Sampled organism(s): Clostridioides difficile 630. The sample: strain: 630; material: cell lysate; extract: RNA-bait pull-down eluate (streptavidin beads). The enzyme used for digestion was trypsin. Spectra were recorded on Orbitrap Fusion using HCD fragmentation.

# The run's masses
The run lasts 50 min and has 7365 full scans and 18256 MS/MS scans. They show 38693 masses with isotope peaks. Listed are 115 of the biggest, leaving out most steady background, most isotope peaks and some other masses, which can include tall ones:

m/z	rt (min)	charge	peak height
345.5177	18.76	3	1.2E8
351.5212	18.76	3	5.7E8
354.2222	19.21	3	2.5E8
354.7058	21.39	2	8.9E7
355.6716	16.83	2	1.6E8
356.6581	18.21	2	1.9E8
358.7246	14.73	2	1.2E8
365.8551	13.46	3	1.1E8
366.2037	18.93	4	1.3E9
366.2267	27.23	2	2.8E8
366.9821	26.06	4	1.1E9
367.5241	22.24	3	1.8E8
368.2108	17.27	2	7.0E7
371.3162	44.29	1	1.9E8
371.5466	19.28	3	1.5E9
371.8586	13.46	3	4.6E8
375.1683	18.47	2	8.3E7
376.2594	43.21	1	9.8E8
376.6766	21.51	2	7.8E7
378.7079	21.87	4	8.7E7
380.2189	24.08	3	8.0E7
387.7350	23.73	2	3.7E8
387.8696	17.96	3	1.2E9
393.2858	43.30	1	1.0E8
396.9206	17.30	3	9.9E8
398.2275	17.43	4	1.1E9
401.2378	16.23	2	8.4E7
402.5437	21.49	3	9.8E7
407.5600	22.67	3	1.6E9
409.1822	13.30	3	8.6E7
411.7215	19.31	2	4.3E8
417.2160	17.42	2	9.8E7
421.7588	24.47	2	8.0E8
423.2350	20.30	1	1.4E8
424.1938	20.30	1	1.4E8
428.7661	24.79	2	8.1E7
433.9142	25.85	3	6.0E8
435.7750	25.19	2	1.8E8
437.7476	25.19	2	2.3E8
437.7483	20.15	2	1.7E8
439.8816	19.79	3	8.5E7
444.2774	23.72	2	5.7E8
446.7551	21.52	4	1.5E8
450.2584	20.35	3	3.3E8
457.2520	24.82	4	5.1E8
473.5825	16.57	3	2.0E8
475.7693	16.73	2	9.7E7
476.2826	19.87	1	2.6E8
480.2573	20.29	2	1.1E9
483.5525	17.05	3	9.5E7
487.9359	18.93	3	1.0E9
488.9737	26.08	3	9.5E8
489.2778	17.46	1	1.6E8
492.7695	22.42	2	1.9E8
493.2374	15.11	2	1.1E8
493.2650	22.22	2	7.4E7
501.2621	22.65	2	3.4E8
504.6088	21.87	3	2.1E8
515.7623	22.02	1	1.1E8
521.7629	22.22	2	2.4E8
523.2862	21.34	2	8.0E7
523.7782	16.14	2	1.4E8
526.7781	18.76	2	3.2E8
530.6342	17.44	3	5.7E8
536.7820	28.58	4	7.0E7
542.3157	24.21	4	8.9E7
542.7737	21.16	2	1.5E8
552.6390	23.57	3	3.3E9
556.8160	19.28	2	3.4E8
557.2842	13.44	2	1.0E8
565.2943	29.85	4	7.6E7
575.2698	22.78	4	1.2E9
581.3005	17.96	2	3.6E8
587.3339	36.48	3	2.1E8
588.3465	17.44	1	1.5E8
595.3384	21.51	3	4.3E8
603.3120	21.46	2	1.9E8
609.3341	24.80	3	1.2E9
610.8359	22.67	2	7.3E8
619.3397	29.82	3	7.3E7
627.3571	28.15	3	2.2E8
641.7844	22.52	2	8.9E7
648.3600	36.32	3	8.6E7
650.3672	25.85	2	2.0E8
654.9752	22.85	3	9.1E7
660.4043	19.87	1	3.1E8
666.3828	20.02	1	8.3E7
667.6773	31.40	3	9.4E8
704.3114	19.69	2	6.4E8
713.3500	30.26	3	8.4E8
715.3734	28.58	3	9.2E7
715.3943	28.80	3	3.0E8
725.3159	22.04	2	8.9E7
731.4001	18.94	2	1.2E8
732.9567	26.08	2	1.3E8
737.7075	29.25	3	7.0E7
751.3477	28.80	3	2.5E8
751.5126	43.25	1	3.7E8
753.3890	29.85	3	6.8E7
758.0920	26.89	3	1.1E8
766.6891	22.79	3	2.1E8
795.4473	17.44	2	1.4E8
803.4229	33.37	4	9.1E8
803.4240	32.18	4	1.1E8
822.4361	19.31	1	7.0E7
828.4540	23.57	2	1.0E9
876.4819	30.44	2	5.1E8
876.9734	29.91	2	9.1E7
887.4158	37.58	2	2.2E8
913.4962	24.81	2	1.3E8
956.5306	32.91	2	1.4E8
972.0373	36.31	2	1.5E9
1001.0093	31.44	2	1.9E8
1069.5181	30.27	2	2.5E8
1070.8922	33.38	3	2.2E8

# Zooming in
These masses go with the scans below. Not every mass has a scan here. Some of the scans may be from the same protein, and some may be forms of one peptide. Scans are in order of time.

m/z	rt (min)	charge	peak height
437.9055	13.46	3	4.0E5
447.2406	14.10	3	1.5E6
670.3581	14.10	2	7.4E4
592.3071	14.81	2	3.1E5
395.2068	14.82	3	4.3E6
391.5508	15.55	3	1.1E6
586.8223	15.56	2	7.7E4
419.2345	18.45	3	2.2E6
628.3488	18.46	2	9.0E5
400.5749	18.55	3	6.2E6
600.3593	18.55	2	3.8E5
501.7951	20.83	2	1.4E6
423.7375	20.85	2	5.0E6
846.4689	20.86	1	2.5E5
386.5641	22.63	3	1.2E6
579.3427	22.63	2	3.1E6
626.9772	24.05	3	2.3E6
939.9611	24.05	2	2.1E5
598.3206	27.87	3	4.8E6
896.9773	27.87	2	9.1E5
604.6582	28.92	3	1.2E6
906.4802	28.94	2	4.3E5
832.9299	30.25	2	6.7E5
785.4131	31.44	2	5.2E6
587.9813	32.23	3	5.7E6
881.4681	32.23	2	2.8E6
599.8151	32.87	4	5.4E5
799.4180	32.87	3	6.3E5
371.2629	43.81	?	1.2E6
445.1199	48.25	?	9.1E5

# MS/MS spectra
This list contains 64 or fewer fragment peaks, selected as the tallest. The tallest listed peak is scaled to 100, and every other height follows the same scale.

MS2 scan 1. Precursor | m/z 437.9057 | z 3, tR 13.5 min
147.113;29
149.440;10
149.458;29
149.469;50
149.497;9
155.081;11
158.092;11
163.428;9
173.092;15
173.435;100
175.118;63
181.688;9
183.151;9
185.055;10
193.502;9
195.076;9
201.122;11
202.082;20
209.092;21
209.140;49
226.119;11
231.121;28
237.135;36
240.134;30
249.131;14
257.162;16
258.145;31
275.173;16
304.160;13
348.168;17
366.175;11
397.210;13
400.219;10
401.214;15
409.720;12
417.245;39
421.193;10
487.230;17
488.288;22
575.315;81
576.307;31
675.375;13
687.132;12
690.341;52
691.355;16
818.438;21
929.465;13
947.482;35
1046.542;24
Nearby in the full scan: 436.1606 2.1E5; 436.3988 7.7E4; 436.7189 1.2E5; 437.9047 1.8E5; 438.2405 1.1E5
Best candidate: KHVEKDSALER, probability 99%
Source protein: Class III stress response-related ATPase, AAA+ superfamily (clpC, Q18CA9)
Assigned peaks:
| m/z | ion |
|---|---|
| 575.32 | y5 |
| 175.12 | y1 |
| 690.34 | y6 |
| 417.25 | y3 |
| 947.48 | y8 |
| 1046.54 | y9 |
| 488.29 | y4 |
| 818.44 | y7 |
| 348.17 | HVE-H2O internal |
| 401.21 | y7-NH3^2 |
| 249.13 | b2-NH3 |
| 304.16 | y2 |
| 929.47 | y8-H2O |
| 409.72 | y7^2 |
| 366.18 | HVE internal |
| 158.09 | y1-NH3 |
| 400.22 | y3-NH3 |

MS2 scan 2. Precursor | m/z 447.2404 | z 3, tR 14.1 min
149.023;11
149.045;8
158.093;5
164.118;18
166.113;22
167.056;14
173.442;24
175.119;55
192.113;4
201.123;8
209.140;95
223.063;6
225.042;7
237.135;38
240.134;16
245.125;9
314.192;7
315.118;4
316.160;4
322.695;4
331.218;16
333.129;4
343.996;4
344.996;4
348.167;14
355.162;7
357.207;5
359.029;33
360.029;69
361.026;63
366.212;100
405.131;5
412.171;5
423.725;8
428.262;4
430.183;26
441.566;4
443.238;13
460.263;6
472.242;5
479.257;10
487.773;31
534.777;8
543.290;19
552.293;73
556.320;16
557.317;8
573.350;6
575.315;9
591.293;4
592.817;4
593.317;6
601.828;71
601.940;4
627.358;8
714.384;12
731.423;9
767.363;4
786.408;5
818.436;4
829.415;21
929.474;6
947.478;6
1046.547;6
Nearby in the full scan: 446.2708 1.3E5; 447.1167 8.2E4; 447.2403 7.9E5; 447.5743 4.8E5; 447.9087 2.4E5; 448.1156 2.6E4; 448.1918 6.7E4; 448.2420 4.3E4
Best candidate: HVEKDSALERR, probability 99%
Source protein: Class III stress response-related ATPase, AAA+ superfamily (clpC, Q18CA9)
Assigned peaks:
| m/z | ion |
|---|---|
| 366.21 | y6^2 |
| 209.14 | a2 |
| 552.29 | y9^2 |
| 601.83 | y10^2 |
| 175.12 | y1 |
| 237.14 | b2 |
| 487.77 | y8^2 |
| 166.11 | y2^2 |
| 829.42 | y7-NH3 |
| 543.29 | y9-H2O^2 |
| 331.22 | y2 |
| 556.32 | y4-NH3 |
| 348.17 | b3-H2O |
| 443.24 | y3-NH3 |
| 714.38 | y6-NH3 |
| 479.26 | y8-NH3^2 |
| 731.42 | y6 |
| 627.36 | y5-NH3 |
| 423.73 | y7^2 |
| 314.19 | y2-NH3 |
| 460.26 | y3 |
| 573.35 | y4 |
| 593.32 | y10-NH3^2 |
| 472.24 | VEKD internal |
| 357.21 | y6-H2O^2 |
| 158.09 | y1-NH3 |
| 322.70 | y5^2 |
| 591.29 | b5-H2O |
| 441.57 | p-NH3^3 |
| 592.82 | y10-H2O^2 |
| 767.36 | b7 |

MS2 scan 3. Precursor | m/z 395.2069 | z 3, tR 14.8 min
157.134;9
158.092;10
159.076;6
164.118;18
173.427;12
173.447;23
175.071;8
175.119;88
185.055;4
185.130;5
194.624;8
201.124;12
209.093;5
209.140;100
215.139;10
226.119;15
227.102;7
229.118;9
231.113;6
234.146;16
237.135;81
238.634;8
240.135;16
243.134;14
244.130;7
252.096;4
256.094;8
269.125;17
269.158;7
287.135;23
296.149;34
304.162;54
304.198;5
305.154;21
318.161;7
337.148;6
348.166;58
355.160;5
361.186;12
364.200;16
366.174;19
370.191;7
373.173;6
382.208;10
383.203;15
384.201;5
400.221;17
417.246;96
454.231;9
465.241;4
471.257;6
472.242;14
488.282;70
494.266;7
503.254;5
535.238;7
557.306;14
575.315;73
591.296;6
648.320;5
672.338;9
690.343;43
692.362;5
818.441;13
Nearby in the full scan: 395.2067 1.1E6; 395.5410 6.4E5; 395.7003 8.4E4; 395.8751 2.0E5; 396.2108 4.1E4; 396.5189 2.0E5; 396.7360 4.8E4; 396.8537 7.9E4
Compared with scan 1, the neutral mass is about 128.10 Da lighter. The peaks in common include that scan's y1, y2, y3, y4, y5, y6 and y7.
Best candidate: HVEKDSALER, probability 99%
Source protein: Class III stress response-related ATPase, AAA+ superfamily (clpC, Q18CA9)
Assigned peaks:
| m/z | ion |
|---|---|
| 209.14 | a2 |
| 417.25 | y3 |
| 175.12 | y1 |
| 237.14 | b2 |
| 575.32 | y5 |
| 488.28 | y4 |
| 348.17 | b3-H2O |
| 304.16 | y2 |
| 690.34 | y6 |
| 296.15 | b5-H2O^2 |
| 287.14 | y2-NH3 |
| 305.15 | b5^2 |
| 366.17 | b3 |
| 400.22 | y3-NH3 |
| 472.24 | VEKD internal |
| 243.13 | LE internal |
| 557.31 | y5-H2O |
| 818.44 | y7 |
| 201.12 | VE-CO internal |
| 215.14 | LE-CO internal |
| 158.09 | y1-NH3 |
| 229.12 | VE internal |
| 157.13 | AL-CO internal |
| 672.34 | y6-H2O |
| 238.63 | b4-H2O^2 |
| 244.13 | KD internal |
| 471.26 | y4-NH3 |
| 373.17 | EKD internal |
| 159.08 | SA internal |
| 355.16 | EKD-H2O internal |
| 185.13 | AL internal |
| 465.24 | y8-H2O^2 |

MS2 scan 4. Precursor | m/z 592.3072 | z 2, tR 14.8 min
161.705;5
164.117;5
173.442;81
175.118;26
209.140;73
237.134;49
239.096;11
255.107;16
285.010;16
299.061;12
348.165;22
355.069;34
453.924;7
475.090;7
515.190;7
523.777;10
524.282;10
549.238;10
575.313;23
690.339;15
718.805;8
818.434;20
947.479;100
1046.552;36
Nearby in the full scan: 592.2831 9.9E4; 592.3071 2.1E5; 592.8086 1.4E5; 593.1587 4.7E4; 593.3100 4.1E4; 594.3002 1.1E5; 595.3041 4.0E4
The same neutral mass as scan 3, in a different charge state and at about the same time. Shared peaks include that scan's b2, y1, y5, y6 and y7.
Best candidate: HVEKDSALER, probability 99%
Source protein: Class III stress response-related ATPase, AAA+ superfamily (clpC, Q18CA9)
Assigned peaks:
| m/z | ion |
|---|---|
| 947.48 | y8 |
| 209.14 | a2 |
| 237.13 | b2 |
| 1046.55 | y9 |
| 175.12 | y1 |
| 575.31 | y5 |
| 348.17 | b3-H2O |
| 818.43 | y7 |
| 690.34 | y6 |
| 524.28 | y9^2 isotope |
| 523.78 | y9^2 |

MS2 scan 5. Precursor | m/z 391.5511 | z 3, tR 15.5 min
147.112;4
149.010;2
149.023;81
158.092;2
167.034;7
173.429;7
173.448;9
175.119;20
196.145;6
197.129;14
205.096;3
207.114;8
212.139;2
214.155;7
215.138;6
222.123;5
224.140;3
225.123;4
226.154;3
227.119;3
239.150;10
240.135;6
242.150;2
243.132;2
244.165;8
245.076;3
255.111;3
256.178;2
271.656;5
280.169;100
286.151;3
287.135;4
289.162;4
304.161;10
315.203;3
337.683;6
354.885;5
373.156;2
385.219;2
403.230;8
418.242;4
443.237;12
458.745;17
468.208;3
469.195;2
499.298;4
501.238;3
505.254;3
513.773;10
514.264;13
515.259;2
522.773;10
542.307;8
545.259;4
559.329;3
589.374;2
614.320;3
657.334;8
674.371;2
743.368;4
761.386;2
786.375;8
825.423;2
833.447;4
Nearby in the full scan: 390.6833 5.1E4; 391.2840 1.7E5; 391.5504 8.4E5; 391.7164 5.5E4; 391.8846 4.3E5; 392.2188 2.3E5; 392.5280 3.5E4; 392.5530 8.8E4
Best candidate: KQLEDVRER, probability 99%
Source protein: Class III stress response-related ATPase, AAA+ superfamily (clpC, Q18CA9)
Assigned peaks:
| m/z | ion |
|---|---|
| 280.17 | y4^2 |
| 175.12 | y1 |
| 458.75 | y7^2 |
| 514.26 | y8-NH3^2 |
| 443.24 | y3-NH3 |
| 522.77 | y8^2 |
| 239.15 | b2-H2O |
| 304.16 | y2 |
| 513.77 | y8-H2O^2 |
| 786.38 | y6-NH3 |
| 657.33 | y5-NH3 |
| 542.31 | y4-NH3 |
| 214.16 | QL-CO internal |
| 240.14 | b2-NH3 |
| 215.14 | LE-CO internal |
| 337.68 | y5^2 |
| 271.66 | y4-NH3^2 |
| 222.12 | y3-NH3^2 |
| 287.14 | y2-NH3 |
| 225.12 | LE-H2O internal |
| 245.08 | ED internal |
| 559.33 | y4 |
| 614.32 | b5 |
| 286.15 | y2-H2O |
| 242.15 | QL internal |
| 256.18 | VR internal |
| 385.22 | VRE internal |
| 158.09 | y1-NH3 |
| 243.13 | LE internal |

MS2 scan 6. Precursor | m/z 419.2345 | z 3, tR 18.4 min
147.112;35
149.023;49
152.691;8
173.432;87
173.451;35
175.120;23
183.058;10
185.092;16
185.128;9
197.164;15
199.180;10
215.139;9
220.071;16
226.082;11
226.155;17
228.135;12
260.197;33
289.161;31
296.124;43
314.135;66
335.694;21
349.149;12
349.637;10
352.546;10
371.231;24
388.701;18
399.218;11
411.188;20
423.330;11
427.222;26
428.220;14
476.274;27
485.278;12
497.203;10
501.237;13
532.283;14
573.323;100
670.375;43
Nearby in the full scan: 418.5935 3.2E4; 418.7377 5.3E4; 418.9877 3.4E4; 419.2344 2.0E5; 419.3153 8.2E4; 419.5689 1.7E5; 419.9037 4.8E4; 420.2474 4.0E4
Best candidate: LKENTPPSEIK, probability 99%
Source protein: Class III stress response-related ATPase, AAA+ superfamily (clpC, Q18CA9)
Assigned peaks:
| m/z | ion |
|---|---|
| 573.32 | y5 |
| 314.14 | PSE internal |
| 296.12 | PSE-H2O internal |
| 670.38 | y6 |
| 147.11 | y1 |
| 260.20 | y2 |
| 476.27 | y4 |
| 427.22 | PSEI internal |
| 371.23 | b3 |
| 335.69 | y6^2 |
| 411.19 | PPSE internal |
| 485.28 | b4 |

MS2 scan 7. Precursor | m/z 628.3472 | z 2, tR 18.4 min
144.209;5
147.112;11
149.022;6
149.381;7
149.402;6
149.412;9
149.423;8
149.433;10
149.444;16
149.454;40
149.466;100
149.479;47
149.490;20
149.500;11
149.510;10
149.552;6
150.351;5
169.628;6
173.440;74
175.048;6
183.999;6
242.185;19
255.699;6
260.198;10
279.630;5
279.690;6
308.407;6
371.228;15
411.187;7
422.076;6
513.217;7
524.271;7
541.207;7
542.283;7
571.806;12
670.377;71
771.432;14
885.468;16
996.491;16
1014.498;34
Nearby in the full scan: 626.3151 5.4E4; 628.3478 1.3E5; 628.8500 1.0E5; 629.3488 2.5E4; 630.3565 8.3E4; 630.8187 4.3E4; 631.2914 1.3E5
The same neutral mass as scan 6, at another charge and at about the same time. Shared peaks include scan 6's b3, y1, y2 and y6.
Best candidate: LKENTPPSEIK, probability 99%
Source protein: Class III stress response-related ATPase, AAA+ superfamily (clpC, Q18CA9)
Assigned peaks:
| m/z | ion |
|---|---|
| 670.38 | y6 |
| 1014.50 | y9 |
| 242.19 | b2 |
| 885.47 | y8 |
| 996.49 | b9 |
| 371.23 | b3 |
| 771.43 | y7 |
| 571.81 | y10^2 |
| 147.11 | y1 |
| 260.20 | y2 |
| 524.27 | PPSEI internal |
| 411.19 | PPSE internal |

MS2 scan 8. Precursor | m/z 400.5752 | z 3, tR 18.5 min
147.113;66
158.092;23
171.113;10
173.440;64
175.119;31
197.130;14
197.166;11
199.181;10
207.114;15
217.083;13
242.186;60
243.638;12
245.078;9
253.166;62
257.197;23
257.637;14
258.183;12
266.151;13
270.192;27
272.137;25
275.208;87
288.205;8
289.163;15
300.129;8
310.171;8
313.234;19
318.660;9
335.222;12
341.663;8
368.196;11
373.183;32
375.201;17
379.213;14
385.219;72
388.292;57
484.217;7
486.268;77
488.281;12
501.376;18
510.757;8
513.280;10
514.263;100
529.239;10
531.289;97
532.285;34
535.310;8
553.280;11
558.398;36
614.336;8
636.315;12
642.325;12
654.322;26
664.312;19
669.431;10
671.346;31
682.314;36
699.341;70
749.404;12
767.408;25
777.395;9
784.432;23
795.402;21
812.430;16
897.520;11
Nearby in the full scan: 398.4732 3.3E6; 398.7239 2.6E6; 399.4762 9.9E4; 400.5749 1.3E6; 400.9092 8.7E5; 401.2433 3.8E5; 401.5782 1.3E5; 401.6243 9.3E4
Best candidate: IRDEQGLLKK, probability 99%
Source protein: Class III stress response-related ATPase, AAA+ superfamily (clpC, Q18CA9)
Assigned peaks:
| m/z | ion |
|---|---|
| 514.26 | b4 |
| 275.21 | y2 |
| 486.27 | a4 |
| 385.22 | b3 |
| 699.34 | b6 |
| 147.11 | y1 |
| 253.17 | b2-NH3 |
| 242.19 | LK internal |
| 388.29 | y3 |
| 558.40 | y5 |
| 682.31 | b6-NH3 |
| 671.35 | a6 |
| 270.19 | b2 |
| 272.14 | RD internal |
| 257.20 | y2-H2O |
| 784.43 | a7 |
| 795.40 | b7-NH3 |
| 501.38 | y4 |
| 812.43 | b7 |
| 257.64 | b4^2 |
| 217.08 | DE-CO internal |
| 258.18 | y2-NH3 |
| 335.22 | y6-NH3^2 |
| 642.33 | b5 |
| 368.20 | b3-NH3 |
| 171.11 | GL internal |
| 669.43 | y6-NH3 |
| 529.24 | RDEQ internal |
| 245.08 | DE internal |
| 341.66 | b6-NH3^2 |

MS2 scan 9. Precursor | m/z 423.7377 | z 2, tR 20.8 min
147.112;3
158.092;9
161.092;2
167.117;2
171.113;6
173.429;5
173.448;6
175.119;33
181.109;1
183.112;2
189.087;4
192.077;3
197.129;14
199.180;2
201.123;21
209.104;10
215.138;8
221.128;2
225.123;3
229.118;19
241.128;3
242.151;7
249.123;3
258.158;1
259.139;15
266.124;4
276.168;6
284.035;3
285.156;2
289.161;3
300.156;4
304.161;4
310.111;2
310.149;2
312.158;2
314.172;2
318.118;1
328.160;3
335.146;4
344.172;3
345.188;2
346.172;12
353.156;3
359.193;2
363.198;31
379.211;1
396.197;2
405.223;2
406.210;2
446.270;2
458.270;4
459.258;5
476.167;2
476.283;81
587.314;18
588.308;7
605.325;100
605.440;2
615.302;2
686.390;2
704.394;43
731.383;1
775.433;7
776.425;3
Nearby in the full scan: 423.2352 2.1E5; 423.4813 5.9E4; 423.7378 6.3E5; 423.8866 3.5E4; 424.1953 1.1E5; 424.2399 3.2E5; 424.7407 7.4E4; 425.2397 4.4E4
Best candidate: AAVELSTR, probability 99%
Source protein: Class III stress response-related ATPase, AAA+ superfamily (clpC, Q18CA9)
Assigned peaks:
| m/z | ion |
|---|---|
| 605.33 | y5 |
| 476.28 | y4 |
| 704.39 | y6 |
| 175.12 | y1 |
| 363.20 | y3 |
| 201.12 | LS internal |
| 229.12 | VE internal |
| 587.31 | y5-H2O |
| 259.14 | y2-NH3 |
| 346.17 | y3-NH3 |
| 158.09 | y1-NH3 |
| 775.43 | y7 |
| 242.15 | b3 |
| 171.11 | AV internal |
| 276.17 | y2 |
| 459.26 | y4-NH3 |
| 189.09 | ST internal |
| 458.27 | y4-H2O |
| 300.16 | AVE internal |
| 686.39 | y6-H2O |
| 345.19 | y3-H2O |
| 183.11 | LS-H2O internal |
| 161.09 | ST-CO internal |
| 258.16 | y2-H2O |
| 379.21 | y7-H2O^2 |

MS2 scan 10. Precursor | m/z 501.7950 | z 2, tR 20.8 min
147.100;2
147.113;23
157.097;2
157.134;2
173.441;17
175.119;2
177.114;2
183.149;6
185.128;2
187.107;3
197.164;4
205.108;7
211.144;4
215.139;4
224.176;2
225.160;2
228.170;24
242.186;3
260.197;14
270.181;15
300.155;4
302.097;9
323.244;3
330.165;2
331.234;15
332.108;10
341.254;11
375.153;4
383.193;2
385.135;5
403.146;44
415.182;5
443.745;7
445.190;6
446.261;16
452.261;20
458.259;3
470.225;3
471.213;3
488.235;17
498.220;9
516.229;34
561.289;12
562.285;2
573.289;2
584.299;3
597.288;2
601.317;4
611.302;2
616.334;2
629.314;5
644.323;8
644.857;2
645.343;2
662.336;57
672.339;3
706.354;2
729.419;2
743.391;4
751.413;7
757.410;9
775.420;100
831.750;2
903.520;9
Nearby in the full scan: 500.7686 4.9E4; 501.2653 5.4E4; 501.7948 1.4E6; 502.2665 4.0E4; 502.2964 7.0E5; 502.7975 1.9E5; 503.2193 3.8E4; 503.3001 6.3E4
Best candidate: VKITDDAIK, probability 99%
Source protein: Class III stress response-related ATPase, AAA+ superfamily (clpC, Q18CA9)
Assigned peaks:
| m/z | ion |
|---|---|
| 775.42 | y7 |
| 662.34 | y6 |
| 403.15 | TDDA internal |
| 228.17 | b2 |
| 147.11 | y1 |
| 452.26 | y8^2 |
| 446.26 | y4 |
| 331.23 | y3 |
| 260.20 | y2 |
| 561.29 | y5 |
| 341.25 | b3 |
| 332.11 | TDD internal |
| 302.10 | DDA internal |
| 903.52 | y8 |
| 757.41 | y7-H2O |
| 644.32 | y6-H2O |
| 443.75 | y8-NH3^2 |
| 445.19 | ITDD internal |
| 415.18 | DDAI internal |
| 211.14 | b2-NH3 |
| 743.39 | b7 |
| 300.16 | DAI internal |
| 215.14 | IT internal |
| 323.24 | b3-H2O |
| 242.19 | y2-H2O |
| 458.26 | KITD internal |
| 157.13 | AI-CO internal |
| 185.13 | AI internal |
| 330.17 | ITD internal |

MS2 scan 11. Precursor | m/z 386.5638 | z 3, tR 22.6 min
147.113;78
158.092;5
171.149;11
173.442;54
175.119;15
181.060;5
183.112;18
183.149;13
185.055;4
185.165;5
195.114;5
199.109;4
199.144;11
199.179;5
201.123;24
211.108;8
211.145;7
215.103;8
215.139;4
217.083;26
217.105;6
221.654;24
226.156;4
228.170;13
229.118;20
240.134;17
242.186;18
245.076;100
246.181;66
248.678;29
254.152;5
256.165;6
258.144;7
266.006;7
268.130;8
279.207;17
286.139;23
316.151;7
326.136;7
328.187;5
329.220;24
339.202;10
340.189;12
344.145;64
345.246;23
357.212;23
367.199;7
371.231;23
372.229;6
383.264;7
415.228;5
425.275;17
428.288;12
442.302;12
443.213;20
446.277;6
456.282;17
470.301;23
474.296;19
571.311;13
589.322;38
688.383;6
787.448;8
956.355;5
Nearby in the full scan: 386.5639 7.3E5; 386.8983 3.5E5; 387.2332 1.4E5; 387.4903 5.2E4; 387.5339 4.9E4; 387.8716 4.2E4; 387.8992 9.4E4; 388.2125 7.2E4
Best candidate: IKEVVDEVVK, probability 99%
Source protein: Class III stress response-related ATPase, AAA+ superfamily (clpC, Q18CA9)
Assigned peaks:
| m/z | ion |
|---|---|
| 147.11 | y1 |
| 246.18 | y2 |
| 344.15 | VDE internal |
| 589.32 | y5 |
| 357.21 | KEV internal |
| 345.25 | y3 |
| 470.30 | b4 |
| 371.23 | b3 |
| 443.21 | EVVD internal |
| 474.30 | y4 |
| 242.19 | b2 |
| 456.28 | y4-H2O |
| 228.17 | y2-H2O |
| 571.31 | y5-H2O |
| 442.30 | a4 |
| 339.20 | KEV-H2O internal |
| 787.45 | y7 |
| 326.14 | VDE-H2O internal |
| 688.38 | y6 |
| 328.19 | EVV internal |

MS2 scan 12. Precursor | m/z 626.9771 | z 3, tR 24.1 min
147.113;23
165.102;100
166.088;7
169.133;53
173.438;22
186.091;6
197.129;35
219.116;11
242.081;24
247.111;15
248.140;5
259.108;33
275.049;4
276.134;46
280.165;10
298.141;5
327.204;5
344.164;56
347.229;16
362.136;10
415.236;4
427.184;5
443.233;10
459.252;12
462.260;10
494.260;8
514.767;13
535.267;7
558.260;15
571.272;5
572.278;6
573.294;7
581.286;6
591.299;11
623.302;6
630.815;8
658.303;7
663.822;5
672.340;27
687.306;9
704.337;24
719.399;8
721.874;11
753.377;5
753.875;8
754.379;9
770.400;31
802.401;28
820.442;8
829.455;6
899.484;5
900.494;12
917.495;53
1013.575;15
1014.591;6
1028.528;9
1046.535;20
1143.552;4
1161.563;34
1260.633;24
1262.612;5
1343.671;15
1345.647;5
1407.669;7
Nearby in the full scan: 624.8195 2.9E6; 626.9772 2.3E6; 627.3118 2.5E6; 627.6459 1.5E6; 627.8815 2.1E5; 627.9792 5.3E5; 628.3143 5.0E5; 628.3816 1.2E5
Best candidate: FQPVM(+15.99)VDEPTKEDSIK, probability 99%
Source protein: Class III stress response-related ATPase, AAA+ superfamily (clpC, Q18CA9)
Assigned peaks:
| m/z | ion |
|---|---|
| 344.16 | PVM(+15.99) internal |
| 917.50 | y8 |
| 169.13 | PV-CO internal |
| 276.13 | b2 |
| 197.13 | PV internal |
| 1161.56 | y10 |
| 259.11 | b2-NH3 |
| 770.40 | y14-CH4SO^2 |
| 802.40 | y14^2 |
| 672.34 | y12-CH4SO^2 |
| 704.34 | y12^2 |
| 1260.63 | y11 |
| 147.11 | y1 |
| 1046.54 | y9 |
| 347.23 | y3 |
| 247.11 | VM(+15.99) internal |
| 558.26 | PVM(+15.99)VD internal |
| 1343.67 | y12-CH4SO |
| 514.77 | y9-H2O^2 |
| 459.25 | y8^2 |
| 721.87 | y13-CH4SO^2 |
| 591.30 | y5 |
| 219.12 | VM(+15.99)-CO internal |
| 462.26 | y4 |
| 362.14 | M(+15.99)VD internal |
| 443.23 | PVM(+15.99)V internal |
| 687.31 | PVM(+15.99)VDE internal |
| 754.38 | y13^2 isotope |
| 1028.53 | y9-H2O |
| 753.88 | y13^2 |
| 630.82 | y11^2 |
| 719.40 | y6 |
| 820.44 | y7 |
| 658.30 | PTKEDS internal |
| 1407.67 | y12 |
| 535.27 | y14^3 |
| 573.29 | y5-H2O |
| 572.28 | y10-H2O^2 |
| 581.29 | y10^2 |
| 248.14 | a2 |
| 899.48 | y8-H2O |
| 571.27 | PTKED internal |
| 327.20 | PTK internal |
| 1143.55 | y10-H2O |

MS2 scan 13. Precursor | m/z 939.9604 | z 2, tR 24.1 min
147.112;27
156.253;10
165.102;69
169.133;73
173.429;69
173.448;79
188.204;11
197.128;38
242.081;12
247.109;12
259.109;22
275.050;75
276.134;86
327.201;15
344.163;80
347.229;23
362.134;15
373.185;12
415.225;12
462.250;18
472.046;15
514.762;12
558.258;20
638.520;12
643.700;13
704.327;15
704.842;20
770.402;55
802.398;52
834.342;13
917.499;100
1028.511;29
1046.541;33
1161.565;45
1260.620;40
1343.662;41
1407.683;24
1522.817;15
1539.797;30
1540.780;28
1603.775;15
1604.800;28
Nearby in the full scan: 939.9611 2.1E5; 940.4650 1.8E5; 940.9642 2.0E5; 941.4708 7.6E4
Same neutral mass as scan 12, in a different charge state and at about the same time. The peaks in common include that scan's y4, y8, y9, y10, y11, y12, y12^2 and y14^2.
Best candidate: FQPVM(+15.99)VDEPTKEDSIK, probability 99%
Source protein: Class III stress response-related ATPase, AAA+ superfamily (clpC, Q18CA9)
Assigned peaks:
| m/z | ion |
|---|---|
| 917.50 | y8 |
| 276.13 | b2 |
| 344.16 | PVM(+15.99) internal |
| 770.40 | y14-CH4SO^2 |
| 802.40 | y14^2 |
| 1161.57 | y10 |
| 1343.66 | y12-CH4SO |
| 1260.62 | y11 |
| 1046.54 | y9 |
| 1539.80 | y14-CH4SO |
| 1028.51 | y9-H2O |
| 147.11 | y1 |
| 1407.68 | y12 |
| 347.23 | y3 |
| 259.11 | b2-NH3 |
| 558.26 | PVM(+15.99)VD internal |
| 462.25 | y4 |
| 1603.78 | y14 |
| 327.20 | PTK internal |
| 704.33 | y12^2 |
| 373.19 | b3 |
| 514.76 | y9-H2O^2 |

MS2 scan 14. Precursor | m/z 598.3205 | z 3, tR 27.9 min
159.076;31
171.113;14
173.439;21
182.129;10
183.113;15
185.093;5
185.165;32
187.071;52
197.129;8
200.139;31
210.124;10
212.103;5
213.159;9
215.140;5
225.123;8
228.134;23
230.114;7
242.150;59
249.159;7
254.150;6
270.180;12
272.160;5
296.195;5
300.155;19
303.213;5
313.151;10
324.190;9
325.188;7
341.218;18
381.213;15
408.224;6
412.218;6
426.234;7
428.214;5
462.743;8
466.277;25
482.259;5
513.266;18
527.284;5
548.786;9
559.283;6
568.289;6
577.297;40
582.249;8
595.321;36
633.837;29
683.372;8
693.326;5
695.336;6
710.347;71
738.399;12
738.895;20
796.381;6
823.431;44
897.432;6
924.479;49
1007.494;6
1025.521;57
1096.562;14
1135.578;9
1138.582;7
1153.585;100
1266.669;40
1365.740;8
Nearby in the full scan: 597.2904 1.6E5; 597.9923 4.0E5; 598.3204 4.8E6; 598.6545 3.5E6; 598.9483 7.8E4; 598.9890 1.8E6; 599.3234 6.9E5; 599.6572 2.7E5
Best candidate: GEIQVIGATTIDEYRK, probability 99%
Source protein: Class III stress response-related ATPase, AAA+ superfamily (clpC, Q18CA9)
Assigned peaks:
| m/z | ion |
|---|---|
| 1153.59 | y10 |
| 710.35 | y5 |
| 242.15 | IQ internal |
| 1025.52 | y8 |
| 187.07 | b2 |
| 924.48 | y7 |
| 823.43 | y6 |
| 1266.67 | y11 |
| 577.30 | y10^2 |
| 595.32 | y4 |
| 185.17 | VI-CO internal |
| 159.08 | a2 |
| 200.14 | QV-CO internal |
| 633.84 | y11^2 |
| 466.28 | y3 |
| 228.13 | QV internal |
| 738.90 | y13-NH3^2 |
| 300.16 | b3 |
| 341.22 | IQV internal |
| 513.27 | y8^2 |
| 171.11 | IG internal |
| 1096.56 | y9 |
| 270.18 | VIG internal |
| 738.40 | y13-H2O^2 |
| 548.79 | y9^2 |
| 213.16 | VI internal |
| 1135.58 | y10-H2O |
| 462.74 | y7^2 |
| 683.37 | y12^2 |
| 197.13 | TI-H2O internal |
| 1365.74 | y12 |
| 230.11 | GAT internal |
| 412.22 | y6^2 |
| 568.29 | y10-H2O^2 |
| 215.14 | TI internal |
| 303.21 | y2 |
| 428.21 | b4 |
| 527.28 | b5 |
| 272.16 | a3 |
| 693.33 | y5-NH3 |
| 212.10 | GAT-H2O internal |

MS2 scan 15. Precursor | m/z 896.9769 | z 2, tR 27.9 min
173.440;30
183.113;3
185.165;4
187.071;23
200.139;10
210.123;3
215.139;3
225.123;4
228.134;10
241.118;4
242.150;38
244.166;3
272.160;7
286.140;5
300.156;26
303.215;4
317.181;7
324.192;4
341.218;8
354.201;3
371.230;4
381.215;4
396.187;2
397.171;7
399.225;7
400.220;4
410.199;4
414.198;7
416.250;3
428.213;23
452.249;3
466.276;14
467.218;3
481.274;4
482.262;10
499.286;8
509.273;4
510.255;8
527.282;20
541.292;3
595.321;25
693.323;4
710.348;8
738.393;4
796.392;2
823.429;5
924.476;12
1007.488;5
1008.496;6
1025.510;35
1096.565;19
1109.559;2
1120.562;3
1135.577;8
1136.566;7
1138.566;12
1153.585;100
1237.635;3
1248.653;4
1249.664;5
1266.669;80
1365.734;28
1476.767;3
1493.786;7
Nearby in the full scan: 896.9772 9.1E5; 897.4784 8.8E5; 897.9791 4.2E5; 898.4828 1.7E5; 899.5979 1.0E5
Same neutral mass as scan 14, at another charge and at about the same time. The peaks in common include that scan's y4, y5, y6, y7, y9, y10, y11 and y12.
Best candidate: GEIQVIGATTIDEYRK, probability 99%
Source protein: Class III stress response-related ATPase, AAA+ superfamily (clpC, Q18CA9)
Assigned peaks:
| m/z | ion |
|---|---|
| 1153.59 | y10 |
| 1266.67 | y11 |
| 242.15 | IQ internal |
| 1365.73 | y12 |
| 300.16 | b3 |
| 595.32 | y4 |
| 428.21 | b4 |
| 187.07 | b2 |
| 527.28 | b5 |
| 1096.57 | y9 |
| 466.28 | y3 |
| 924.48 | y7 |
| 200.14 | QV-CO internal |
| 228.13 | QV internal |
| 341.22 | IQV internal |
| 499.29 | a5 |
| 1135.58 | y10-H2O |
| 510.26 | b5-NH3 |
| 710.35 | y5 |
| 1136.57 | y10-NH3 |
| 1493.79 | y13 |
| 272.16 | a3 |
| 1008.50 | y8-NH3 |
| 823.43 | y6 |
| 1249.66 | y11-H2O isotope |
| 1248.65 | y11-H2O |
| 738.39 | y13-H2O^2 |
| 400.22 | a4 |
| 693.32 | y5-NH3 |
| 303.22 | y2 |
| 509.27 | b5-H2O |
| 410.20 | b4-H2O |
| 1476.77 | y13-NH3 |
| 215.14 | TI internal |

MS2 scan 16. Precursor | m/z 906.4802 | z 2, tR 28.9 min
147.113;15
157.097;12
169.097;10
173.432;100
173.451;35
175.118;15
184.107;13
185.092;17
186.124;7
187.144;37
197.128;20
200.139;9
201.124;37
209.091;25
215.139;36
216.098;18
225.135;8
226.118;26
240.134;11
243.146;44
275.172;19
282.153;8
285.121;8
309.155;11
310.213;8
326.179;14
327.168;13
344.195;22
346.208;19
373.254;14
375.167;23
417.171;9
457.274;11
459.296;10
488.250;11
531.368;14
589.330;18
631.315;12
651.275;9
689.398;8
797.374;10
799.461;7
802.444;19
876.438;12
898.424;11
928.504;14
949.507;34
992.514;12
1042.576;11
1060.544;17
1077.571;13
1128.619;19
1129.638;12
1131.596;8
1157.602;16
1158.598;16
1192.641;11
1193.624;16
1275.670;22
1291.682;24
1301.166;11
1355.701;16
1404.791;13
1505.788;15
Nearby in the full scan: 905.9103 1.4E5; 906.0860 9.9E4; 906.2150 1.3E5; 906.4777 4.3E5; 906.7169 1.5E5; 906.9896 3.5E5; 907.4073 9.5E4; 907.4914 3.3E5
Best candidate: NKTLYSLEM(+15.99)GSLLAGAK, probability 99%
Source protein: Class III stress response-related ATPase, AAA+ superfamily (clpC, Q18CA9)
Assigned peaks:
| m/z | ion |
|---|---|
| 243.15 | b2 |
| 201.12 | y2-NH3 |
| 949.51 | b8 |
| 226.12 | b2-NH3 |
| 344.20 | b3 |
| 275.17 | y3 |
| 802.44 | b7-H2O |
| 346.21 | y4 |
| 1355.70 | y13 |
| 147.11 | y1 |
| 326.18 | b3-H2O |
| 1404.79 | y14-CH4SO |
| 327.17 | b3-NH3 |
| 992.51 | y10 |
| 488.25 | y10-NH3^2 |
| 1192.64 | y12 |
| 457.27 | b4 |
| 459.30 | y5 |
| 200.14 | y2-H2O |
| 225.14 | b2-H2O |

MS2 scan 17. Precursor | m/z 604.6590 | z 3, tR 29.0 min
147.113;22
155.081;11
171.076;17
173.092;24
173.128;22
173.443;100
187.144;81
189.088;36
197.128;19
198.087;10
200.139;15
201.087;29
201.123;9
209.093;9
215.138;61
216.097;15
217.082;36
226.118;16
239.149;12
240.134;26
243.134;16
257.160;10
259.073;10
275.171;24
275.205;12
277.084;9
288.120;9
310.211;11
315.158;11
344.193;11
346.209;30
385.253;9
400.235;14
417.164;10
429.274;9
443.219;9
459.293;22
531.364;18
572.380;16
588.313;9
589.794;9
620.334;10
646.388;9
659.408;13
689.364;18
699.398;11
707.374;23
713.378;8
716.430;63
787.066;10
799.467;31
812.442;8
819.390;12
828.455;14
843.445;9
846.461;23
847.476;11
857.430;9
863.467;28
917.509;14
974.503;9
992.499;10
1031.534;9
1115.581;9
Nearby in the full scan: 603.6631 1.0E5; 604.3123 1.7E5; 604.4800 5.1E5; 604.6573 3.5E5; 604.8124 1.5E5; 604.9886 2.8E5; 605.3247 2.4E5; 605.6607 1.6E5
Same neutral mass as scan 16, at another charge and at about the same time. Recurring here: that scan's b3, y1, y3, y4, y5 and y10.
Best candidate: NKTLYSLEM(+15.99)GSLLAGAK, probability 99%
Source protein: Class III stress response-related ATPase, AAA+ superfamily (clpC, Q18CA9)
Assigned peaks:
| m/z | ion |
|---|---|
| 716.43 | y8 |
| 799.47 | y9-CH4SO |
| 346.21 | y4 |
| 863.47 | y9 |
| 275.17 | y3 |
| 707.37 | b6 |
| 459.29 | y5 |
| 147.11 | y1 |
| 689.36 | b6-H2O |
| 572.38 | y6 |
| 226.12 | b2-NH3 |
| 200.14 | y2-H2O |
| 659.41 | y7 |
| 699.40 | y8-NH3 |
| 344.19 | b3 |
| 257.16 | y3-H2O |
| 620.33 | b5 |
| 992.50 | y10 |
| 974.50 | y10-H2O |
| 201.12 | y2-NH3 |

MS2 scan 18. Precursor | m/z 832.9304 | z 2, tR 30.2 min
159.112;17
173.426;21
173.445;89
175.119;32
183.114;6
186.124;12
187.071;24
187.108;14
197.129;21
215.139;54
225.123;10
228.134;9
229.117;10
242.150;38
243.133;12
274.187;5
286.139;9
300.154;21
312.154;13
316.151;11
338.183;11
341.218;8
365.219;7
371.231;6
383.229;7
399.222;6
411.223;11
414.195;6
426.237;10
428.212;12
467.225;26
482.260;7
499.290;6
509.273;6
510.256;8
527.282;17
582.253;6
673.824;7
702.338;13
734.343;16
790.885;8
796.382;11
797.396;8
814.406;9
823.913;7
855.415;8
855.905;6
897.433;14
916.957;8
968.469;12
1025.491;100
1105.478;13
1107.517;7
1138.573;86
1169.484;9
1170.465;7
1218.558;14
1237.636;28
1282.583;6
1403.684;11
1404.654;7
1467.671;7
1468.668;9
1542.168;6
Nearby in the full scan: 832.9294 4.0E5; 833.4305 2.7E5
Compared with scan 15, the neutral mass is about 128.09 Da lighter. Shared peaks include scan 15's b2, b3, b4 and b5. Shifted by that mass: that scan's y2 to 175.12 (y1 here), y3 to 338.18 (y2 here), y4 to 467.23 (y3 here), y5 to 582.25 (y4 here), y7 to 796.38 (y6 here).
Best candidate: GEIQVIGATTIDEYR, probability 99%
Source protein: Class III stress response-related ATPase, AAA+ superfamily (clpC, Q18CA9)
Assigned peaks:
| m/z | ion |
|---|---|
| 1025.49 | y9 |
| 1138.57 | y10 |
| 215.14 | TI internal |
| 242.15 | IQ internal |
| 175.12 | y1 |
| 1237.64 | y11 |
| 467.23 | y3 |
| 187.07 | b2 |
| 197.13 | TI-H2O internal |
| 300.15 | b3 |
| 527.28 | b5 |
| 897.43 | y7 |
| 968.47 | y8 |
| 428.21 | b4 |
| 243.13 | EI internal |
| 338.18 | y2 |
| 796.38 | y6 |
| 225.12 | EI-H2O internal |
| 229.12 | ID internal |
| 228.13 | QV internal |
| 341.22 | IQV internal |
| 510.26 | b5-NH3 |
| 823.91 | p-H2O^2 |
| 582.25 | y4 |
| 499.29 | a5 |
| 509.27 | b5-H2O |

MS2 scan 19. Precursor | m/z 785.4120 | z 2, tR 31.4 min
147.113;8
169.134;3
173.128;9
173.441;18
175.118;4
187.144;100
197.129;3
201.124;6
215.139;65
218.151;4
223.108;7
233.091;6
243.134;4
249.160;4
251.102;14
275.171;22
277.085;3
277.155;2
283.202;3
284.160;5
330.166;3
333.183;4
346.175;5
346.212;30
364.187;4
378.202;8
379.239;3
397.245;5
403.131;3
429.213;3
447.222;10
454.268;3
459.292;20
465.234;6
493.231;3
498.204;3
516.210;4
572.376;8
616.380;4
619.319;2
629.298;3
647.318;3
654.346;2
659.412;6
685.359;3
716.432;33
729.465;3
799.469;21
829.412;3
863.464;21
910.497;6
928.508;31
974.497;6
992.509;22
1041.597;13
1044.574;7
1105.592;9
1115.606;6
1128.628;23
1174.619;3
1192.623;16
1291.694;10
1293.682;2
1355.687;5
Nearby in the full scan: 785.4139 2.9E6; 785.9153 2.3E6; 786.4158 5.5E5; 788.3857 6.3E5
Against scan 16, the neutral mass is about 242.14 Da lighter. The peaks in common include that scan's y1, y3, y4, y5, y10, y12 and y13. Moved by the same mass: that scan's b4 to 215.14 (b2 here).
Best candidate: TLYSLEM(+15.99)GSLLAGAK, probability 99%
Source protein: Class III stress response-related ATPase, AAA+ superfamily (clpC, Q18CA9)
Assigned peaks:
| m/z | ion |
|---|---|
| 187.14 | a2 |
| 215.14 | b2 |
| 716.43 | y8 |
| 928.51 | y10-CH4SO |
| 346.21 | y4 |
| 1128.63 | y12-CH4SO |
| 992.51 | y10 |
| 275.17 | y3 |
| 863.46 | y9 |
| 799.47 | y9-CH4SO |
| 459.29 | y5 |
| 1192.62 | y12 |
| 251.10 | YS internal |
| 1041.60 | y11-CH4SO |
| 447.22 | b4-H2O |
| 1291.69 | y13-CH4SO |
| 1105.59 | y11 |
| 378.20 | b3 |
| 147.11 | y1 |
| 572.38 | y6 |
| 223.11 | YS-CO internal |
| 201.12 | y2-NH3 |
| 465.23 | b4 |
| 233.09 | YS-H2O internal |
| 974.50 | y10-H2O |
| 659.41 | y7 |
| 346.18 | LYS-H2O internal |
| 1355.69 | y13 |
| 364.19 | LYS internal |
| 249.16 | LY-CO internal |
| 218.15 | y2 |
| 243.13 | LE internal |
| 197.13 | b2-H2O |
| 330.17 | SLE internal |
| 277.09 | EM(+15.99) internal |
| 1174.62 | y12-H2O |
| 493.23 | YSLE internal |
| 277.16 | LY internal |

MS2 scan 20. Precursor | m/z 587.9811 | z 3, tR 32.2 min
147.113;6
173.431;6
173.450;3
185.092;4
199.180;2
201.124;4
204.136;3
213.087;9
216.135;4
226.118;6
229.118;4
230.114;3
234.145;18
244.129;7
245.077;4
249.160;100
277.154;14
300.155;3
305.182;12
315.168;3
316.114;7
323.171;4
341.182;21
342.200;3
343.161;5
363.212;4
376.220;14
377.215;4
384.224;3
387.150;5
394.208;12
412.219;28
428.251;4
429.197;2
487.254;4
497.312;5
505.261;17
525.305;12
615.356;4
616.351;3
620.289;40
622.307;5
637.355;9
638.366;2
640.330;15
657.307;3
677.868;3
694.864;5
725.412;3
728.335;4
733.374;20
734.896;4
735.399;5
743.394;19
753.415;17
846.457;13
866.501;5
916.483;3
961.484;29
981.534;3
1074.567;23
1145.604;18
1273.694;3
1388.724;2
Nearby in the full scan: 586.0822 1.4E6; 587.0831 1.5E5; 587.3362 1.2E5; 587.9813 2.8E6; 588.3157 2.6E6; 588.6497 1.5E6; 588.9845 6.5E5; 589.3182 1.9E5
Best candidate: YLPDKAIDLIDEAASK, probability 99%
Source protein: Class III stress response-related ATPase, AAA+ superfamily (clpC, Q18CA9)
Assigned peaks:
| m/z | ion |
|---|---|
| 249.16 | a2 |
| 620.29 | y6 |
| 961.48 | y9 |
| 412.22 | PDKA internal |
| 1074.57 | y10 |
| 341.18 | PDK internal |
| 733.37 | y7 |
| 743.39 | y14^2 |
| 234.15 | y2 |
| 1145.60 | y11 |
| 505.26 | y5 |
| 640.33 | PDKAID internal |
| 376.22 | y4 |
| 277.15 | b2 |
| 846.46 | y8 |
| 525.31 | PDKAI internal |
| 305.18 | y3 |
| 637.36 | y12^2 |
| 213.09 | PD internal |
| 316.11 | DEA internal |
| 244.13 | y5-H2O^2 |
| 147.11 | y1 |
| 387.15 | DEAA internal |
| 694.86 | y13^2 |
| 185.09 | PD-CO internal |
| 245.08 | DE internal |
| 229.12 | ID internal |
| 201.12 | ID-CO internal |
| 487.25 | y5-H2O |
| 428.25 | DKAI internal |
| 216.14 | y2-H2O |
| 916.48 | b8 |
| 1273.69 | y12 |
| 230.11 | AAS internal |
| 315.17 | DKA internal |
| 300.16 | AID internal |
| 342.20 | IDL internal |
| 429.20 | IDEA internal |
| 1388.72 | y13 |

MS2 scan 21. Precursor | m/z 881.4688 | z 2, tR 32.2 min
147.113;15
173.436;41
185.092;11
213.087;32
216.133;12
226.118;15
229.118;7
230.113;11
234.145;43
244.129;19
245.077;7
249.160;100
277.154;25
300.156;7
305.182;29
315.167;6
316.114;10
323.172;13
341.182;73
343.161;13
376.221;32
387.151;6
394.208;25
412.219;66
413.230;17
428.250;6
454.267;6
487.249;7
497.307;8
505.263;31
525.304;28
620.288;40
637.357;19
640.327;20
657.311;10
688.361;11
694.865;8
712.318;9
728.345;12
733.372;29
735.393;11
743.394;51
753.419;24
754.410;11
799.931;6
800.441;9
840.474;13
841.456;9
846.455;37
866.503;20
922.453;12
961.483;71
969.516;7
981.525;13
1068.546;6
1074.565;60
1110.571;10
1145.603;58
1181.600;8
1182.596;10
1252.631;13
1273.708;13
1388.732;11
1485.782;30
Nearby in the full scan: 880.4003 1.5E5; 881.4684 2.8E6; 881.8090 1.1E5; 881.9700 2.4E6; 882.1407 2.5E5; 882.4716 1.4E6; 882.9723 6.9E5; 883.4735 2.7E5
Same neutral mass as scan 20, in a different charge state and at about the same time. Shared peaks include scan 20's y9, y10, y11, y12, y12^2, y13, y13^2 and y14^2.
Best candidate: YLPDKAIDLIDEAASK, probability 99%
Source protein: Class III stress response-related ATPase, AAA+ superfamily (clpC, Q18CA9)
Assigned peaks:
| m/z | ion |
|---|---|
| 249.16 | a2 |
| 341.18 | PDK internal |
| 961.48 | y9 |
| 412.22 | PDKA internal |
| 1074.57 | y10 |
| 1145.60 | y11 |
| 743.39 | y14^2 |
| 234.15 | y2 |
| 620.29 | y6 |
| 846.46 | y8 |
| 376.22 | y4 |
| 213.09 | PD internal |
| 505.26 | y5 |
| 1485.78 | y14 |
| 733.37 | y7 |
| 305.18 | y3 |
| 525.30 | PDKAI internal |
| 277.15 | b2 |
| 640.33 | PDKAID internal |
| 637.36 | y12^2 |
| 244.13 | DK internal |
| 147.11 | y1 |
| 1273.71 | y12 |
| 216.13 | y2-H2O |
| 688.36 | b6 |
| 185.09 | PD-CO internal |
| 230.11 | AAS internal |
| 1388.73 | y13 |
| 316.11 | DEA internal |
| 694.87 | y13^2 |
| 229.12 | ID internal |
| 487.25 | y5-H2O |
| 300.16 | AID internal |
| 245.08 | DE internal |
| 315.17 | DKA internal |
| 799.93 | y15^2 |
| 387.15 | DEAA internal |
| 428.25 | DKAI internal |
| 454.27 | LPDK internal |

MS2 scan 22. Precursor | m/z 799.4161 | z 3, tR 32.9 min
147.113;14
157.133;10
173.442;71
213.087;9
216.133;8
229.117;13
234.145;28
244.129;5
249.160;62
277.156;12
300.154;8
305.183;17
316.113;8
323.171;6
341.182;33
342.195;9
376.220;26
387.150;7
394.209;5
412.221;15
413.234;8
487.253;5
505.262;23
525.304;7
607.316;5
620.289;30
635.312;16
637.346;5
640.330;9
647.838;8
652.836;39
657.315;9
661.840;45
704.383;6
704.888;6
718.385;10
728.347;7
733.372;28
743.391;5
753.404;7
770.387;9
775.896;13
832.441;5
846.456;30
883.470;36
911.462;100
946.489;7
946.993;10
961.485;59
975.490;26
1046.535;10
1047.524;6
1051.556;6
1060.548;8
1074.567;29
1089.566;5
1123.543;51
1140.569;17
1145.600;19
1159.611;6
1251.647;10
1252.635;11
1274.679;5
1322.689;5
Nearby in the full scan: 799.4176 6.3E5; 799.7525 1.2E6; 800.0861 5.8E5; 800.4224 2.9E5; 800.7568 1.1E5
Compared with scan 21, this peptide measures about 634.30 Da heavier. Recurring here: that scan's y5, y6, y7, y8, y9, y10, y11 and y14^2. Shifted by that mass: scan 21's b6 to 1322.69 (b11 here).
Best candidate: YISDRYLPDKAIDLIDEAASK, probability 99%
Source protein: Class III stress response-related ATPase, AAA+ superfamily (clpC, Q18CA9)
Assigned peaks:
| m/z | ion |
|---|---|
| 911.46 | b7 |
| 249.16 | a2 |
| 961.49 | y9 |
| 1123.54 | b9 |
| 661.84 | b11^2 |
| 652.84 | b11-H2O^2 |
| 883.47 | a7 |
| 341.18 | PDK internal |
| 620.29 | y6 |
| 846.46 | y8 |
| 1074.57 | y10 |
| 234.15 | y2 |
| 733.37 | y7 |
| 376.22 | y4 |
| 505.26 | y5 |
| 1145.60 | y11 |
| 305.18 | y3 |
| 635.31 | b5 |
| 412.22 | PDKA internal |
| 147.11 | y1 |
| 229.12 | ID internal |
| 775.90 | b13^2 |
| 277.16 | b2 |
| 1046.54 | b18^2 |
| 718.39 | b12^2 |
| 1251.65 | b10 |
| 946.99 | b16^2 isotope |
| 213.09 | PD internal |
| 640.33 | PDKAID internal |
| 316.11 | DEA internal |
| 1060.55 | y19^2 |
| 216.13 | y2-H2O |
| 300.15 | AID internal |
| 525.30 | PDKAI internal |
| 946.49 | b16^2 |
| 387.15 | DEAA internal |
| 244.13 | y5-H2O^2 |
| 487.25 | y5-H2O |
| 1322.69 | b11 |
| 832.44 | b14^2 |
| 743.39 | y14^2 |

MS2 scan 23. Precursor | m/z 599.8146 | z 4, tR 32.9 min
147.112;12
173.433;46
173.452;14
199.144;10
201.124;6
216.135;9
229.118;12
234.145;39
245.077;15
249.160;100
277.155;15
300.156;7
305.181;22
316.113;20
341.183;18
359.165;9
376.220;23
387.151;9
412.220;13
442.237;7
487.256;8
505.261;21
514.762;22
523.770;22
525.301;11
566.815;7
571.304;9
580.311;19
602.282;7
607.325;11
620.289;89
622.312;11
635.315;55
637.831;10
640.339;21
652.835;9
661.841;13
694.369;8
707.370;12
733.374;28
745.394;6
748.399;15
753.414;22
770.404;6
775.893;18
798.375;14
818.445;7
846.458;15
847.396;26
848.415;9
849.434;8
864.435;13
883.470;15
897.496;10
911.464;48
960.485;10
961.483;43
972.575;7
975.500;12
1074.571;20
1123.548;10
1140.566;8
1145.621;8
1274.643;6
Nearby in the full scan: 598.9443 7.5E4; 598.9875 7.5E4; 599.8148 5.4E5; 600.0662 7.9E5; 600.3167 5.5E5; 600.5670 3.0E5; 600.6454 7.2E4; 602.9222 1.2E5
Same neutral mass as scan 22, in a different charge state and at about the same time. The peaks in common include scan 22's y3, y4, y5, y6, y7, y8, y9 and y10.
Best candidate: YISDRYLPDKAIDLIDEAASK, probability 99%
Source protein: Class III stress response-related ATPase, AAA+ superfamily (clpC, Q18CA9)
Assigned peaks:
| m/z | ion |
|---|---|
| 249.16 | a2 |
| 620.29 | y6 |
| 635.32 | b5 |
| 911.46 | b7 |
| 961.48 | y9 |
| 234.15 | y2 |
| 733.37 | y7 |
| 376.22 | y4 |
| 305.18 | y3 |
| 505.26 | y5 |
| 1074.57 | y10 |
| 316.11 | DEA internal |
| 341.18 | PDK internal |
| 775.89 | b13^2 |
| 846.46 | y8 |
| 277.16 | b2 |
| 245.08 | DE internal |
| 883.47 | a7 |
| 798.38 | b6 |
| 412.22 | PDKA internal |
| 661.84 | b11^2 |
| 147.11 | y1 |
| 229.12 | ID internal |
| 707.37 | y19^3 |
| 525.30 | PDKAI internal |
| 607.33 | a5 |
| 1123.55 | b9 |
| 652.84 | b11-H2O^2 |
| 359.17 | SDR internal |
| 216.14 | y2-H2O |
| 387.15 | DEAA internal |
| 487.26 | y5-H2O |
| 602.28 | y6-H2O |
| 300.16 | AID internal |
| 201.12 | IS internal |

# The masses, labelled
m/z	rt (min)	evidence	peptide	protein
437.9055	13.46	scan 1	KHVEKDSALER	clpC
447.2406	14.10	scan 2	HVEKDSALERR	clpC
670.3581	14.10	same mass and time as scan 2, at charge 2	HVEKDSALERR	clpC
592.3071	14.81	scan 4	HVEKDSALER	clpC
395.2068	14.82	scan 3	HVEKDSALER	clpC
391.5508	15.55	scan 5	KQLEDVRER	clpC
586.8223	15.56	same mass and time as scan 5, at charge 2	KQLEDVRER	clpC
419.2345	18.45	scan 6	LKENTPPSEIK	clpC
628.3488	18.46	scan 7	LKENTPPSEIK	clpC
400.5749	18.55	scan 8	IRDEQGLLKK	clpC
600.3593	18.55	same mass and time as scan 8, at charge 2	IRDEQGLLKK	clpC
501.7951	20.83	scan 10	VKITDDAIK	clpC
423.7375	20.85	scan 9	AAVELSTR	clpC
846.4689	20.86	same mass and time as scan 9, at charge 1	AAVELSTR	clpC
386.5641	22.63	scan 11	IKEVVDEVVK	clpC
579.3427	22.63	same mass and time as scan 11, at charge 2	IKEVVDEVVK	clpC
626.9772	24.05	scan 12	FQPVM(+15.99)VDEPTKEDSIK	clpC
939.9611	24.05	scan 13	FQPVM(+15.99)VDEPTKEDSIK	clpC
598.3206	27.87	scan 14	GEIQVIGATTIDEYRK	clpC
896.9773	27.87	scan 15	GEIQVIGATTIDEYRK	clpC
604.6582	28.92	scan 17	NKTLYSLEM(+15.99)GSLLAGAK	clpC
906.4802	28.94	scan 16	NKTLYSLEM(+15.99)GSLLAGAK	clpC
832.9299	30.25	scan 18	GEIQVIGATTIDEYR	clpC
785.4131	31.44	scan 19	TLYSLEM(+15.99)GSLLAGAK	clpC
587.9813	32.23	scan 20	YLPDKAIDLIDEAASK	clpC
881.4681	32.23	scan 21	YLPDKAIDLIDEAASK	clpC
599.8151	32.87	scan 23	YISDRYLPDKAIDLIDEAASK	clpC
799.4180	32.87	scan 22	YISDRYLPDKAIDLIDEAASK	clpC
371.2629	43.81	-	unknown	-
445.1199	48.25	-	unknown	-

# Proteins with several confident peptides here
- Scans 1, 2, 3, 4, 5, 6, 7, 8, 9, 10, 11, 12, 13, 14, 15, 16, 17, 18, 19, 20, 21, 22 and 23: 16 peptides of Class III stress response-related ATPase, AAA+ superfamily (clpC, Q18CA9). These scans cover residues 241-257, 266-275, 313-355, 370-407, 410-420 and 448-465 of its 815 residues.